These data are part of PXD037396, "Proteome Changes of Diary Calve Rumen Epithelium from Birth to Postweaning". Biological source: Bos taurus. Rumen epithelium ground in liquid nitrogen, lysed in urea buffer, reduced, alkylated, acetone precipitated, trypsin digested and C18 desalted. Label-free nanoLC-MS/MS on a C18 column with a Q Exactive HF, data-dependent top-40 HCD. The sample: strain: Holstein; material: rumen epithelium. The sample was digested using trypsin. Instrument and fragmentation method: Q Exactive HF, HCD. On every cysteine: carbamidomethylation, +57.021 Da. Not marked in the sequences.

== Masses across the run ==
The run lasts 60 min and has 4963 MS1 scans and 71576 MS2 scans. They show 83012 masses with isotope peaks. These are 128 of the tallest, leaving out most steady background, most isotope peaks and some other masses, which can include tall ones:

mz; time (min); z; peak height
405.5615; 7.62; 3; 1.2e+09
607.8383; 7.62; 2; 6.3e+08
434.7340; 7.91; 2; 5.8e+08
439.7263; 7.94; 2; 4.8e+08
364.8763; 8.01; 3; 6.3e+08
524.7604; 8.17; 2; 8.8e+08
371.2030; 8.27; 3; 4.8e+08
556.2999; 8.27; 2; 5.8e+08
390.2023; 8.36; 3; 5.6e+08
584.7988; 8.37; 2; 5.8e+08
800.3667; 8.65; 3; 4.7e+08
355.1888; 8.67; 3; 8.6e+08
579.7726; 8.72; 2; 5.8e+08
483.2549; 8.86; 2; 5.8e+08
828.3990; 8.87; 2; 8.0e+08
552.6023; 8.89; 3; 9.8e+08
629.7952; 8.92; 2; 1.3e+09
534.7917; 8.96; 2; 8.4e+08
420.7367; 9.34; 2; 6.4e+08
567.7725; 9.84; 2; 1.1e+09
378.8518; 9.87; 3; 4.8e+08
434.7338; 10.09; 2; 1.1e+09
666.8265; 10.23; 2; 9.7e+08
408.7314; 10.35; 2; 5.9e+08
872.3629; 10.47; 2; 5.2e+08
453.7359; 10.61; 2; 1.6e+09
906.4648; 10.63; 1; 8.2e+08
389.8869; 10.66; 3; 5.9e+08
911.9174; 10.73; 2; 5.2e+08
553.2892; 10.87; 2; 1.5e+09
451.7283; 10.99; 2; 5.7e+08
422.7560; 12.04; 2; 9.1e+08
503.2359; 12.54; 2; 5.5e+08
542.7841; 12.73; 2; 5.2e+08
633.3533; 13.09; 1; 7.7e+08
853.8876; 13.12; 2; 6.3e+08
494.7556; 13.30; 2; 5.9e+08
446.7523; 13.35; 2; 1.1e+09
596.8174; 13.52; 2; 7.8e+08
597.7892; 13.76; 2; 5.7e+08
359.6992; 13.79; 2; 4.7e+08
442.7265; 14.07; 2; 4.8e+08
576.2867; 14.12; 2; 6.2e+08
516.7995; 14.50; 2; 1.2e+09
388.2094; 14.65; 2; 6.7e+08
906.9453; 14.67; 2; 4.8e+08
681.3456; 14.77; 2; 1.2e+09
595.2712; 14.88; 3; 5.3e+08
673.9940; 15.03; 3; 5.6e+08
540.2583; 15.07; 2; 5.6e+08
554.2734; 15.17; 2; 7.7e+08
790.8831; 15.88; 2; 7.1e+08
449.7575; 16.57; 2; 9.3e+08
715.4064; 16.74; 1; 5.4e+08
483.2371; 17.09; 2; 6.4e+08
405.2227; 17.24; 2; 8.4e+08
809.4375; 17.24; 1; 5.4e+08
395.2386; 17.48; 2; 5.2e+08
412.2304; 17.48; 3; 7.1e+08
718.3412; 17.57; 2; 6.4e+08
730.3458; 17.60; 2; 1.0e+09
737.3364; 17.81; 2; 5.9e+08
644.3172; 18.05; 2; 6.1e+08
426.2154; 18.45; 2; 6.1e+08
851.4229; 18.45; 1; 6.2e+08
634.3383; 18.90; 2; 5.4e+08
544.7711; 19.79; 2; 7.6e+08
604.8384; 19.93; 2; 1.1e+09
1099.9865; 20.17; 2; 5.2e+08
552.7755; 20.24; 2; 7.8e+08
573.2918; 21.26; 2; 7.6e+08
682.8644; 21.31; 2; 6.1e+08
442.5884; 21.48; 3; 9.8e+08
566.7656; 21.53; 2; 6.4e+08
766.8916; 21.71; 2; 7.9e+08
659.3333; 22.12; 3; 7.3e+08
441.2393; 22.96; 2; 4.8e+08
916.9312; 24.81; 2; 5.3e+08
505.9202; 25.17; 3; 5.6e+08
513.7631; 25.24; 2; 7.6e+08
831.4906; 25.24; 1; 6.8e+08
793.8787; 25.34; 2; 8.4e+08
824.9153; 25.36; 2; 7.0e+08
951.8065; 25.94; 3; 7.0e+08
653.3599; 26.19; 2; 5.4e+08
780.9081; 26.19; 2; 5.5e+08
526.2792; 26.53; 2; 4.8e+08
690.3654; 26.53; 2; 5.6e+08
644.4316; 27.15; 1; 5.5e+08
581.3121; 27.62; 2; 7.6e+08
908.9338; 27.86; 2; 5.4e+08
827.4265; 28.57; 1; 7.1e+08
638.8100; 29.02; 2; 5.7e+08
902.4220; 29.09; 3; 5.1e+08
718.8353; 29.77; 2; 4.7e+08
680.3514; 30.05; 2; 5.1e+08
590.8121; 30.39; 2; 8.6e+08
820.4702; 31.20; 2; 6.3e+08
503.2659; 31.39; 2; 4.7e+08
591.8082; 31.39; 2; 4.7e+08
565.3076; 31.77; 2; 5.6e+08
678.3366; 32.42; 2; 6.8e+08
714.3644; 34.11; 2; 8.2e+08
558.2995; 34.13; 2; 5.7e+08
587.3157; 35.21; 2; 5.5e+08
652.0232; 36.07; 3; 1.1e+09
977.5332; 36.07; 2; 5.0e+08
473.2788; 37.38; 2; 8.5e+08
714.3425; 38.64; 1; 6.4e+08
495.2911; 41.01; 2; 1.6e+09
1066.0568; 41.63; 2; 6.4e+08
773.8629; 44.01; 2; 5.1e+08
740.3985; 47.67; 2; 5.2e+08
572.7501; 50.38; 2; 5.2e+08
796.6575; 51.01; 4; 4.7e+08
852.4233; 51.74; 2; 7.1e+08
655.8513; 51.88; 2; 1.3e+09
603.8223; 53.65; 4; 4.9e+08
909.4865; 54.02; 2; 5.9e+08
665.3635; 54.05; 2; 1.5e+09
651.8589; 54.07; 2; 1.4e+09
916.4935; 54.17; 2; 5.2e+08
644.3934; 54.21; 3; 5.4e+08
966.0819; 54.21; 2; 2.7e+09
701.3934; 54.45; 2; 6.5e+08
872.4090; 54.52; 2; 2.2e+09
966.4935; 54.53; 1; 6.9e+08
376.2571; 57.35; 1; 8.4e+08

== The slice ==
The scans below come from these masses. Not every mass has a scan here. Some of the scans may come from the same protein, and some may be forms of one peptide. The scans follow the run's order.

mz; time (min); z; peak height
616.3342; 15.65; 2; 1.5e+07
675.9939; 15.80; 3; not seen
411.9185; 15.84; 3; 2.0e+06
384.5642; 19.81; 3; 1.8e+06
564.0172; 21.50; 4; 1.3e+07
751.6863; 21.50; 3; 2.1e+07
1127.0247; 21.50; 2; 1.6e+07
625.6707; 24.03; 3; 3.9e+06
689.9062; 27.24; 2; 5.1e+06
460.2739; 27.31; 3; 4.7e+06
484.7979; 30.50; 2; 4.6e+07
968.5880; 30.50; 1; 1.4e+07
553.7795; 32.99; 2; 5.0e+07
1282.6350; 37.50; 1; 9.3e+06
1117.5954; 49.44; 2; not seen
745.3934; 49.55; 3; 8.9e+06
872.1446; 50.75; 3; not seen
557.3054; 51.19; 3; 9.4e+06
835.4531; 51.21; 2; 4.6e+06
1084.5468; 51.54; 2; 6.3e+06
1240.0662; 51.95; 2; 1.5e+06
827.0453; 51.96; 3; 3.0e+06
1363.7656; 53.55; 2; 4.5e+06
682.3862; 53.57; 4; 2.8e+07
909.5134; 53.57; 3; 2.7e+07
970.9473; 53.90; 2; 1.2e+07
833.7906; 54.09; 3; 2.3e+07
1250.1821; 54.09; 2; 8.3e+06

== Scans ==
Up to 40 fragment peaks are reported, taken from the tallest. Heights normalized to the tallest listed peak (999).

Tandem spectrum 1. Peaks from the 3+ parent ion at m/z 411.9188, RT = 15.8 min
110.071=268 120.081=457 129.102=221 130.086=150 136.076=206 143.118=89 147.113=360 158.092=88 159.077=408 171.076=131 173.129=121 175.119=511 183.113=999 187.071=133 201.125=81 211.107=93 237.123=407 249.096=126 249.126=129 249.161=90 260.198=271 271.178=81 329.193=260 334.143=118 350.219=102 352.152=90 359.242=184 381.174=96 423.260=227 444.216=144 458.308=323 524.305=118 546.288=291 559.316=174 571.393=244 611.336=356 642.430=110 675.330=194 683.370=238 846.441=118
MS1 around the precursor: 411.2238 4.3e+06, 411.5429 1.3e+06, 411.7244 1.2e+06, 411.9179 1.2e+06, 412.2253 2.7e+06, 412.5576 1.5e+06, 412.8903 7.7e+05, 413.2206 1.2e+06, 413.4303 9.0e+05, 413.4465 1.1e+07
Match: HKQTPALVALR
Estimated probability: 0.99
Fragment matches:
175.12 → y1
458.31 → y4
110.07 → H immonium
571.39 → y5
359.24 → y3
642.43 → y6
158.09 → y1-NH3
271.18 → y2-NH3

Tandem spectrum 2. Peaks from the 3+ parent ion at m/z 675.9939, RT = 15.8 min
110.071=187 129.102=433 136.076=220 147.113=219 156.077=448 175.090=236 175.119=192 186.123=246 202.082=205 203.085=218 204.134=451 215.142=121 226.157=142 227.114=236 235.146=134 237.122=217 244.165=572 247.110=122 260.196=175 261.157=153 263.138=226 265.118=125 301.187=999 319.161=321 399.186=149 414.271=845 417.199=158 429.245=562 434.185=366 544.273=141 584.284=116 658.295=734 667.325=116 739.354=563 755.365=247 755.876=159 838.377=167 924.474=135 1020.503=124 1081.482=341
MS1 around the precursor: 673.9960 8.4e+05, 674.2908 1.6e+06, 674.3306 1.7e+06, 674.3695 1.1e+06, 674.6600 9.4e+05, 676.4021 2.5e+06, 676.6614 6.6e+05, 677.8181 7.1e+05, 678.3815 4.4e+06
Match: MASNLPSTADSSHQAVPANK
Estimated probability: 0.90
Fragment matches:
429.25 → y4
129.10 → y1-H2O
755.37 → y15++
175.09 → a2
147.11 → y1
203.09 → b2
110.07 → H immonium
261.16 → y2

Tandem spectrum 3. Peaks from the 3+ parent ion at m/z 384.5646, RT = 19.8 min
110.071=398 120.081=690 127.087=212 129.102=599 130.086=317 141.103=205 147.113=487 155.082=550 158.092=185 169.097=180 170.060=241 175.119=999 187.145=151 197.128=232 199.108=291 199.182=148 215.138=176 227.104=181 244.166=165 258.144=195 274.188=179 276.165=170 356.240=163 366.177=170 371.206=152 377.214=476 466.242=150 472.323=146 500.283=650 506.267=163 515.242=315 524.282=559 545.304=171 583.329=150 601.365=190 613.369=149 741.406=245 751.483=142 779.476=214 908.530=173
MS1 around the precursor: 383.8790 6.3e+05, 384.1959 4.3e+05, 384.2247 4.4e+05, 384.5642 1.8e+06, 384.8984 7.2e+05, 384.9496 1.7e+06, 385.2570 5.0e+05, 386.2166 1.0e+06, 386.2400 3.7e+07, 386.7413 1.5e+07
Match: PELVRPALEK
Estimated probability: 0.55
Fragment matches:
129.10 → y1-H2O
147.11 → y1
130.09 → y1-NH3
199.11 → a2
258.14 → y2-H2O
227.10 → b2

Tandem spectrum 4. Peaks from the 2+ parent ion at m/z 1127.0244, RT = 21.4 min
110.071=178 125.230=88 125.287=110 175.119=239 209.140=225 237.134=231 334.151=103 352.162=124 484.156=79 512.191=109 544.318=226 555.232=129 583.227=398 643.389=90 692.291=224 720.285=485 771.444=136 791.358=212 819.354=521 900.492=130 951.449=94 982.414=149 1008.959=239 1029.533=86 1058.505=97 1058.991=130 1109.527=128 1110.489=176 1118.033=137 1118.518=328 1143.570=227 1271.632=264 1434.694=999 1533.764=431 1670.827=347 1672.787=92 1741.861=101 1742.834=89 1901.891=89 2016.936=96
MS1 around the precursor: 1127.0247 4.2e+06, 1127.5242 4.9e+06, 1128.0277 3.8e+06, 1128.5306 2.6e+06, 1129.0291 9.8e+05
Match: HVDCAHVYQNEEQVGQAIR
Estimated probability: 0.99
Fragment matches:
1434.69 → y12
819.35 → b7
720.29 → b6
1533.76 → y13
583.23 → b5
1670.83 → y14
1118.52 → precursor-NH3++
1271.63 → y11
1008.96 → y17++
175.12 → y1
237.13 → b2
1143.57 → y10
544.32 → y5
209.14 → a2
692.29 → a6
791.36 → a7
110.07 → H immonium
1110.49 → b9
982.41 → b8
1118.03 → precursor-H2O++
771.44 → y7
900.49 → y8
555.23 → a5
352.16 → b3
512.19 → b4
334.15 → b3-H2O
1741.86 → y15
1058.51 → y18++
2016.94 → y17
951.45 → y16++
643.39 → y6
1901.89 → y16
1029.53 → y9

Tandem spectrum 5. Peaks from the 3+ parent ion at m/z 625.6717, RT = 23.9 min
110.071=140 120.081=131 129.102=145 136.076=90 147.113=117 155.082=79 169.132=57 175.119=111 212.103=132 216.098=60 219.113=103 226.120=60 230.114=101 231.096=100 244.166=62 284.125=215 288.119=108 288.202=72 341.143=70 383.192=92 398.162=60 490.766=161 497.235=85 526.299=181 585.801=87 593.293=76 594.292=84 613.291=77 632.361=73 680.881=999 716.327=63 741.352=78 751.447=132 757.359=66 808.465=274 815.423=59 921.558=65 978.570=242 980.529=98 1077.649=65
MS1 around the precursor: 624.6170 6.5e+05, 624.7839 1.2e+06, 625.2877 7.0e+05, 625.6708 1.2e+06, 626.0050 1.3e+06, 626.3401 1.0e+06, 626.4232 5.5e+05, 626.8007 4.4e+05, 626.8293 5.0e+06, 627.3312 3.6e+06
Match: GATEGVPGEVGLGPKPGAGPK
Estimated probability: 0.99
Fragment matches:
680.88 → y15++
808.47 → y9
978.57 → y11
284.13 → int PGE
526.30 → y6
129.10 → y1-H2O
212.10 → b3-H2O
751.45 → y8
147.11 → y1
288.12 → int TEG
230.11 → b3
231.10 → int TE
383.19 → int EGVP
497.24 → b6-H2O
594.29 → b7-H2O
155.08 → int PG
632.36 → y14++
341.14 → b4-H2O
1077.65 → y12
921.56 → y10
244.17 → y2
398.16 → b5-H2O
226.12 → int PGA

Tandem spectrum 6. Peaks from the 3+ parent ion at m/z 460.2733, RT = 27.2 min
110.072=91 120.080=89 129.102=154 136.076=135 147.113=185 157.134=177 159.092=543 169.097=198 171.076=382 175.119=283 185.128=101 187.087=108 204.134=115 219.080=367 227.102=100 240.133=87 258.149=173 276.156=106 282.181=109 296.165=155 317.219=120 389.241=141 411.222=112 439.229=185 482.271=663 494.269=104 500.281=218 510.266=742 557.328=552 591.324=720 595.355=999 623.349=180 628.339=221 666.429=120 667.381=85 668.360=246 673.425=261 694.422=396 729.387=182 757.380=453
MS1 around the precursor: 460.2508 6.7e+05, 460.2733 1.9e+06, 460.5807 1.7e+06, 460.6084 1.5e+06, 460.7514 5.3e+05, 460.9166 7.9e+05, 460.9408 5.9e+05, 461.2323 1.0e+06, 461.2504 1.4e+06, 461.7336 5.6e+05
Match: LRPDLVQPALEK
Estimated probability: 0.99
Fragment matches:
595.36 → b5
482.27 → b4
557.33 → y5
694.42 → b6
175.12 → b3-H2O++
668.36 → y6-NH3
147.11 → y1
258.15 → y2-H2O
129.10 → y1-H2O
389.24 → y3
666.43 → a6
411.22 → int PALE
282.18 → int PAL
276.16 → y2
667.38 → y6-H2O

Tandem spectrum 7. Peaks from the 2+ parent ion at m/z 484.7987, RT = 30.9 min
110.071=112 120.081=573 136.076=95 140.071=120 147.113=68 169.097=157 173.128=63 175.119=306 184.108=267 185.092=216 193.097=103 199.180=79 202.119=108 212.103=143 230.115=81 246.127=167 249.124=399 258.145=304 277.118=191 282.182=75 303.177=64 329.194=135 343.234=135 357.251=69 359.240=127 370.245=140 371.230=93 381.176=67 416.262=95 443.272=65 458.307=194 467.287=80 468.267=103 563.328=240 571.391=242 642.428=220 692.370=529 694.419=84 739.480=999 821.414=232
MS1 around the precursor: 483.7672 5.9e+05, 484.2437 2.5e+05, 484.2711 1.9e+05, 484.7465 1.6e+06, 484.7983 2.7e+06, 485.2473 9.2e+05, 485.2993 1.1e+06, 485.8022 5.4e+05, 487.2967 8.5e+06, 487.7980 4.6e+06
Against scan 1, this peptide measures about 265.15 Da lighter. Recurring here: that scan's y1, y3, y4, y5 and y6.
Match: QTPALVALR
Estimated probability: 0.99
Fragment matches:
739.48 → y7
175.12 → y1
571.39 → y5
642.43 → y6
458.31 → y4
212.10 → b2-H2O
370.25 → y7++
359.24 → y3
202.12 → a2
230.12 → b2
282.18 → int PAL
381.18 → b4-NH3

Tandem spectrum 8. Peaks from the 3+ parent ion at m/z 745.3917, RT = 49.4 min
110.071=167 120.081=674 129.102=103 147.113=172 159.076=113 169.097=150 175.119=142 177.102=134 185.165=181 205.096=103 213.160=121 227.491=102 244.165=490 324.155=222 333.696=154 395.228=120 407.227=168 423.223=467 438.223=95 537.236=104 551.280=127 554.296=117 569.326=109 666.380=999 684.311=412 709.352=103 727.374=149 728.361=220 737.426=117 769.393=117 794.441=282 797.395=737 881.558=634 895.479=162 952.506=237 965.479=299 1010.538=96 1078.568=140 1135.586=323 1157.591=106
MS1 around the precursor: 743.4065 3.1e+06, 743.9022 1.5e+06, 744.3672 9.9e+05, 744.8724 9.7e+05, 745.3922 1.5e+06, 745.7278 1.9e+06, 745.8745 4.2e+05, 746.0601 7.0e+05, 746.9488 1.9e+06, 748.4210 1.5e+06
Match: LNDGHFIPALGFGTGAPPEVPK
Estimated probability: 0.99
Fragment matches:
666.38 → y6
797.40 → b7
120.08 → F immonium
244.17 → y2
423.22 → int PPEV
684.31 → b6
1135.59 → b11
965.48 → b9
794.44 → y8
952.51 → y10
324.16 → int PPE
147.11 → y1
110.07 → H immonium
895.48 → y9
333.70 → y6++
169.10 → int PA
1078.57 → b10
177.10 → int GF-CO
737.43 → y7
159.08 → int GT
569.33 → y5
537.24 → b5
205.10 → int GF
129.10 → y1-H2O

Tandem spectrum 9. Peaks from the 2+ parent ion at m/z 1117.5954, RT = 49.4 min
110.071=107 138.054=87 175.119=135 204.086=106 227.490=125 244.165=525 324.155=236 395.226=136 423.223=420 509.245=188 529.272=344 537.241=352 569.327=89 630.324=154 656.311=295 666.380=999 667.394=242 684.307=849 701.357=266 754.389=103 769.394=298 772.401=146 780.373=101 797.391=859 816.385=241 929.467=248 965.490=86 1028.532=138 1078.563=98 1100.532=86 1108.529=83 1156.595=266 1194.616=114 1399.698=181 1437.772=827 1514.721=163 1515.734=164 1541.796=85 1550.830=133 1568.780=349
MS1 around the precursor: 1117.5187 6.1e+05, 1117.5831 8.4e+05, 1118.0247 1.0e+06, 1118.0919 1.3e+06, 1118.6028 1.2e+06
Same neutral mass as scan 8, in a different charge state and at about the same time. Shared peaks include scan 8's b5, b6, b7, b9, b10, y2, y5 and y6.
Match: LNDGHFIPALGFGTGAPPEVPK
Estimated probability: 0.90
Fragment matches:
666.38 → y6
797.39 → b7
684.31 → b6
1437.77 → y15
244.17 → y2
423.22 → int PPEV
537.24 → b5
1568.78 → b16
769.39 → a7
656.31 → a6
1156.60 → y12
324.16 → int PPE
509.25 → a5
110.07 → H immonium
1078.56 → b10
569.33 → y5
965.49 → b9

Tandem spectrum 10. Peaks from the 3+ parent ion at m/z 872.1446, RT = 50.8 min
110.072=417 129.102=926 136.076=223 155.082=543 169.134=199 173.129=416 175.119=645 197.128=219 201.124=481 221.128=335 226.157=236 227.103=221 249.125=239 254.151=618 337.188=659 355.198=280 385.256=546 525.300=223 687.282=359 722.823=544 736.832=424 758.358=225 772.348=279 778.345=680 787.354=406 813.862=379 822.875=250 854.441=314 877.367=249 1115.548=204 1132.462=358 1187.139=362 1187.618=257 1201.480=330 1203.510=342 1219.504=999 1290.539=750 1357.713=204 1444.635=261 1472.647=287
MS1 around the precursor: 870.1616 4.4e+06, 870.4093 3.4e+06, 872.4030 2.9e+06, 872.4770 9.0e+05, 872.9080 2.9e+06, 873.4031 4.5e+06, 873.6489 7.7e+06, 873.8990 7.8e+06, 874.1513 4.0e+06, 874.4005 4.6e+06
Match: IKGWVNQNHPVLLEDPVLCAIAK
Estimated probability: 0.60
Next best: RPPHHQTKAATAIQSAWRGFVVR - 0.15
More than one sequence is compatible with the scan.
Fragment matches, assuming the first:
129.10 → y1-H2O
201.12 → y2-NH3
110.07 → H immonium
1187.14 → y21++

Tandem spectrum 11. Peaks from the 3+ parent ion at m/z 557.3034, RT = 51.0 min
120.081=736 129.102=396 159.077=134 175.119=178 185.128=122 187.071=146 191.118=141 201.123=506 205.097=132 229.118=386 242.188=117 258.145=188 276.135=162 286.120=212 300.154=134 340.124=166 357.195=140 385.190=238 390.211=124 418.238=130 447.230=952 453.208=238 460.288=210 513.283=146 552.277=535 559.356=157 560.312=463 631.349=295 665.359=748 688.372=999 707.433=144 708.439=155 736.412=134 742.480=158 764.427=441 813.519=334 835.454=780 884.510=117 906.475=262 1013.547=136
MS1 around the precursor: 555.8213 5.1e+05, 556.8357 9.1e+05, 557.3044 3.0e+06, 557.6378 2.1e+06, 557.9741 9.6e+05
Match: SHDIVLVAFGALGSQR
Estimated probability: 0.99
Fragment matches:
688.37 → y7
447.23 → y4
835.45 → precursor++
665.36 → b6
120.08 → F immonium
552.28 → b5
201.12 → int DI-CO
560.31 → y5
764.43 → b7
229.12 → int DI
631.35 → y6
906.48 → y9
453.21 → b4
258.15 → int LGS
175.12 → y1
340.12 → b3
276.14 → int AFG
205.10 → int FG
418.24 → b8++
390.21 → y3
185.13 → int AL

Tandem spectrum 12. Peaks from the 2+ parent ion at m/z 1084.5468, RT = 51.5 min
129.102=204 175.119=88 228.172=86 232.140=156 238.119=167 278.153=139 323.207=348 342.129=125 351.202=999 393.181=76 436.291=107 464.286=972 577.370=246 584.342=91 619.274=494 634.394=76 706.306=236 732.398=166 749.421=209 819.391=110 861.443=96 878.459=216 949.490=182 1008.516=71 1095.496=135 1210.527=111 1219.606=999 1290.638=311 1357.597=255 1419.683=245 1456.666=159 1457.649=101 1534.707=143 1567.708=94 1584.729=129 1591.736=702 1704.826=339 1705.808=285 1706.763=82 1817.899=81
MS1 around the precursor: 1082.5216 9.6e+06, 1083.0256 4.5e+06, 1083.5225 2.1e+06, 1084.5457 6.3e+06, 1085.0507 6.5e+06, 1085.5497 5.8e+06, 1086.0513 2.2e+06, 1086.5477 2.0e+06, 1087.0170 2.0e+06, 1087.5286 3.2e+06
Match: VKENIQVFDFELSPEDMK
Estimated probability: 0.90
Fragment matches:
619.27 → y5
1357.60 → y11
706.31 → y6
129.10 → y1-H2O
1456.67 → y12
278.15 → y2
1095.50 → y9
1584.73 → y13
342.13 → int PED
1210.53 → y10
819.39 → y7
1567.71 → y13-NH3
584.34 → b5
228.17 → b2
393.18 → y3

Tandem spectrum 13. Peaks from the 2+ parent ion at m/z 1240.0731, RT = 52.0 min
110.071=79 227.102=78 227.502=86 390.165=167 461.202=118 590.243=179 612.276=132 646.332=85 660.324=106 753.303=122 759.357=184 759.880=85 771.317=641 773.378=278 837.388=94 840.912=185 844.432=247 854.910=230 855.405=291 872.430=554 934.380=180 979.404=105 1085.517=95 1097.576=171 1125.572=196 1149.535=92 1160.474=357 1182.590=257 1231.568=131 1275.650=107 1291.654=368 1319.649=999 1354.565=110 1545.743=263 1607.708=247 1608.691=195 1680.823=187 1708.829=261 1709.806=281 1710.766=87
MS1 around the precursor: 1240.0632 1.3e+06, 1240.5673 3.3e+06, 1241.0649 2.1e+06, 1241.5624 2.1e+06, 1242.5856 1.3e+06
Match: RYYEFLPGVGHPEYPFSEEY
Estimated probability: 0.90
Fragment matches:
1319.65 → b11
771.32 → y6
872.43 → b6
1291.65 → a11
1160.47 → y9
855.41 → b6-NH3
773.38 → b13++
1545.74 → b13
1708.83 → b14
1182.59 → b10
1607.71 → y14
844.43 → a6
854.91 → b14++
1125.57 → b9
1680.82 → a14
759.36 → b5
934.38 → y7
590.24 → int PFSEE
1097.58 → a9
390.17 → int PEY
612.28 → b4
1231.57 → precursor-NH3++
753.30 → y6-H2O
461.20 → int PFSE
1354.57 → y11
660.32 → b11++
1149.54 → b19++
110.07 → H immonium
227.10 → int PE

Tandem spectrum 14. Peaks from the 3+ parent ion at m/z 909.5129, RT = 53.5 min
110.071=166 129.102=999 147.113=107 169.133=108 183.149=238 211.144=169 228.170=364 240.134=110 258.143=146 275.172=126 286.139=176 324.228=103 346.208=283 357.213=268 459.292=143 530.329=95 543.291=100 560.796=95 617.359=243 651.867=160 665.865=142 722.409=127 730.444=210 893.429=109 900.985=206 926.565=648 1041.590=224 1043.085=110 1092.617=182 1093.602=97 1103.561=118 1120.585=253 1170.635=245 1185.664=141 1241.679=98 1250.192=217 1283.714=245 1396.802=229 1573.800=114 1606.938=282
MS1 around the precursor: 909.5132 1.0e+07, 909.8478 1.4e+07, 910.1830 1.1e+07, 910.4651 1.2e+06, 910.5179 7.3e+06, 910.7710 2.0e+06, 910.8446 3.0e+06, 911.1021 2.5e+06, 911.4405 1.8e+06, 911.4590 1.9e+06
Match: VKEWVNLNHPILLEDPVLSAIAQK
Estimated probability: 0.99
Fragment matches:
129.10 → y1-H2O
926.57 → y9
228.17 → b2
346.21 → y3
1606.94 → y15
357.21 → b3
1120.59 → b9
1170.64 → y11
1283.71 → y12
617.36 → y6
1396.80 → y13
1041.59 → y10
1250.19 → y22++
730.44 → y7
900.99 → b15++
1092.62 → y20++
211.14 → b2-NH3
110.07 → H immonium
258.14 → y2-NH3
459.29 → y4
665.87 → b11++
1185.66 → y21++
722.41 → b12++
275.17 → y2
1103.56 → b9-NH3
1043.09 → y19++
147.11 → y1
324.23 → int PIL
543.29 → b4
1241.68 → y22-NH3++
530.33 → y5
560.80 → b9++

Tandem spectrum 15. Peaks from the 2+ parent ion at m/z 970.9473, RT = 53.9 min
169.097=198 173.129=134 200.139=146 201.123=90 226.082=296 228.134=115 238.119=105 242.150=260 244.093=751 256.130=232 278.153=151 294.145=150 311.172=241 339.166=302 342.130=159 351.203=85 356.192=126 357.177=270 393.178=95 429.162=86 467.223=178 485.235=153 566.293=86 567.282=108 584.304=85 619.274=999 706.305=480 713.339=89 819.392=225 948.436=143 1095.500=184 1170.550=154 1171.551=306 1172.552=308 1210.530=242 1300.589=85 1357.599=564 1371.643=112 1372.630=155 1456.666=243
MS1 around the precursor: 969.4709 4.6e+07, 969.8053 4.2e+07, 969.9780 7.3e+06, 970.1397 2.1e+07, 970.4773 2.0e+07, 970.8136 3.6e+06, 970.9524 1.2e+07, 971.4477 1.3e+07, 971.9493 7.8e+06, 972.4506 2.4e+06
Relative to scan 12, this peptide measures about 227.20 Da lighter. Shared peaks include that scan's y3, y5, y6, y7, y9, y10, y11 and y12.
Match: ENIQVFDFELSPEDMK
Estimated probability: 0.99
Fragment matches:
619.27 → y5
244.09 → b2
1357.60 → y11
706.31 → y6
339.17 → b3-H2O
226.08 → b2-H2O
357.18 → b3
242.15 → int IQ
1456.67 → y12
1210.53 → y10
819.39 → y7
1095.50 → y9
467.22 → b4-H2O
342.13 → int PED
485.24 → b4
278.15 → y2
200.14 → int NI-CO
948.44 → y8
173.13 → int LS-CO
356.19 → int NIQ
228.13 → int NI
567.28 → b5-NH3
393.18 → y3
201.12 → int LS
566.29 → b5-H2O
429.16 → int SPED
584.30 → b5

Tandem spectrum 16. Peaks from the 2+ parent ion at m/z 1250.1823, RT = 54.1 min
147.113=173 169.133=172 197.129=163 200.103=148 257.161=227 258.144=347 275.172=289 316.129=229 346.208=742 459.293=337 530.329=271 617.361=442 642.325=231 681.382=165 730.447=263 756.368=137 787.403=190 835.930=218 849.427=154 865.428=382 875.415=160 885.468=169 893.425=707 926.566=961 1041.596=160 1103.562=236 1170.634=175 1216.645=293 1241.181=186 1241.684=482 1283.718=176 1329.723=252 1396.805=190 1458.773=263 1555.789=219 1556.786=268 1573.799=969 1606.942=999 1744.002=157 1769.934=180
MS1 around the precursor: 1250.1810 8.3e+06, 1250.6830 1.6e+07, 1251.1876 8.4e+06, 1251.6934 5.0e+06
Compared with scan 14, the neutral mass is about 227.17 Da lighter. Shared peaks include that scan's y6, y7, y9, y10, y11, y12, y13 and y15. Moved by the same mass, divided by the ion's charge: scan 14's b4 to 316.13 (b2 here), b9 to 893.43 (b7 here), b15++ to 787.40 (b13++ here).
Match: EWVNLNHPILLEDPVLSAIAQK
Estimated probability: 0.99
Fragment matches:
1606.94 → y15
1573.80 → b13
926.57 → y9
346.21 → y3
893.43 → b7
1241.68 → precursor-H2O++ 13C
617.36 → y6
865.43 → a7
258.14 → y2-NH3
459.29 → y4
1216.65 → b10
275.17 → y2
530.33 → y5
1556.79 → b13-NH3
1458.77 → b12
730.45 → y7
1329.72 → b11
1103.56 → b9
642.33 → b5
316.13 → b2
257.16 → y2-H2O
1555.79 → b13-H2O
835.93 → b14++
787.40 → b13++
1396.81 → y13
1241.18 → precursor-H2O++
1769.93 → b15
1283.72 → y12
1170.63 → y11
147.11 → y1
169.13 → int PV-CO
885.47 → b15++
681.38 → int PILLED
197.13 → int PV
875.42 → b7-H2O
1041.60 → y10
1744.00 → y16
200.10 → int AQ
756.37 → b6

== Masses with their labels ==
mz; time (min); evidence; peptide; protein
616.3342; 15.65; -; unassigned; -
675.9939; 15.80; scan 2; MASNLPSTADSSHQAVPANK; SPATS2L
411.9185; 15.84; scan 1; HKQTPALVALR; NADP-dependent oxidoreductase domain-containing protein (A0ABI0NIP5)
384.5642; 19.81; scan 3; PELVRPALEK (uncertain); NADP-dependent oxidoreductase domain-containing protein (A0ABI0NIP5), if the peptide is right
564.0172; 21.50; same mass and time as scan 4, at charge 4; HVDCAHVYQNEEQVGQAIR; NADP-dependent oxidoreductase domain-containing protein (A0ABI0NIP5)
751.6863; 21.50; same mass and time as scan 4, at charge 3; HVDCAHVYQNEEQVGQAIR; NADP-dependent oxidoreductase domain-containing protein (A0ABI0NIP5)
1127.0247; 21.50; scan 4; HVDCAHVYQNEEQVGQAIR; NADP-dependent oxidoreductase domain-containing protein (A0ABI0NIP5)
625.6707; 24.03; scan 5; GATEGVPGEVGLGPKPGAGPK; PCOLCE
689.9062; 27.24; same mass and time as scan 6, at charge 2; LRPDLVQPALEK; a variant or close relative of NADP-dependent oxidoreductase domain-containing protein (A0ABI0NIP5)
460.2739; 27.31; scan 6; LRPDLVQPALEK; a variant or close relative of NADP-dependent oxidoreductase domain-containing protein (A0ABI0NIP5)
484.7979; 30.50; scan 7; QTPALVALR; NADP-dependent oxidoreductase domain-containing protein (A0ABI0NIP5)
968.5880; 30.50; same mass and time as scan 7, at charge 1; QTPALVALR; NADP-dependent oxidoreductase domain-containing protein (A0ABI0NIP5)
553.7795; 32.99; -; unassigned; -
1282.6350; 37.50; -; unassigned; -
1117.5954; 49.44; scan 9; LNDGHFIPALGFGTGAPPEVPK; a variant or close relative of NADP-dependent oxidoreductase domain-containing protein (A0ABI0NIP5)
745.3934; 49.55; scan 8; LNDGHFIPALGFGTGAPPEVPK; a variant or close relative of NADP-dependent oxidoreductase domain-containing protein (A0ABI0NIP5)
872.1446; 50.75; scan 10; IKGWVNQNHPVLLEDPVLCAIAK (uncertain); a variant or close relative of NADP-dependent oxidoreductase domain-containing protein (A0ABI0NIP5), if the peptide is right
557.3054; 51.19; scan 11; SHDIVLVAFGALGSQR; NADP-dependent oxidoreductase domain-containing protein (A0ABI0NIP5)
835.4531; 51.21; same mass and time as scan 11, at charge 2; SHDIVLVAFGALGSQR; NADP-dependent oxidoreductase domain-containing protein (A0ABI0NIP5)
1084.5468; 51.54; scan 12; VKENIQVFDFELSPEDMK; NADP-dependent oxidoreductase domain-containing protein (A0ABI0NIP5)
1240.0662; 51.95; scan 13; RYYEFLPGVGHPEYPFSEEY; NADP-dependent oxidoreductase domain-containing protein (A0ABI0NIP5)
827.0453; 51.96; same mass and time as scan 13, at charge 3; RYYEFLPGVGHPEYPFSEEY; NADP-dependent oxidoreductase domain-containing protein (A0ABI0NIP5)
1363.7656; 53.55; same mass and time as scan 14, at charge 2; VKEWVNLNHPILLEDPVLSAIAQK; NADP-dependent oxidoreductase domain-containing protein (A0ABI0NIP5)
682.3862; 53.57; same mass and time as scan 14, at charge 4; VKEWVNLNHPILLEDPVLSAIAQK; NADP-dependent oxidoreductase domain-containing protein (A0ABI0NIP5)
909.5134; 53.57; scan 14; VKEWVNLNHPILLEDPVLSAIAQK; NADP-dependent oxidoreductase domain-containing protein (A0ABI0NIP5)
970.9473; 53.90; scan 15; ENIQVFDFELSPEDMK; NADP-dependent oxidoreductase domain-containing protein (A0ABI0NIP5)
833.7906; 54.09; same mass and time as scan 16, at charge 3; EWVNLNHPILLEDPVLSAIAQK; NADP-dependent oxidoreductase domain-containing protein (A0ABI0NIP5)
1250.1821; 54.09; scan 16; EWVNLNHPILLEDPVLSAIAQK; NADP-dependent oxidoreductase domain-containing protein (A0ABI0NIP5)

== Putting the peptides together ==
- Scans 1, 4, 6, 7, 8, 9, 11, 12, 13, 14, 15 and 16: 11 peptides of NADP-dependent oxidoreductase domain-containing protein (LOC538060, A0ABI0NIP5) or of its close relatives. Scans 3 and 10 may belong here too.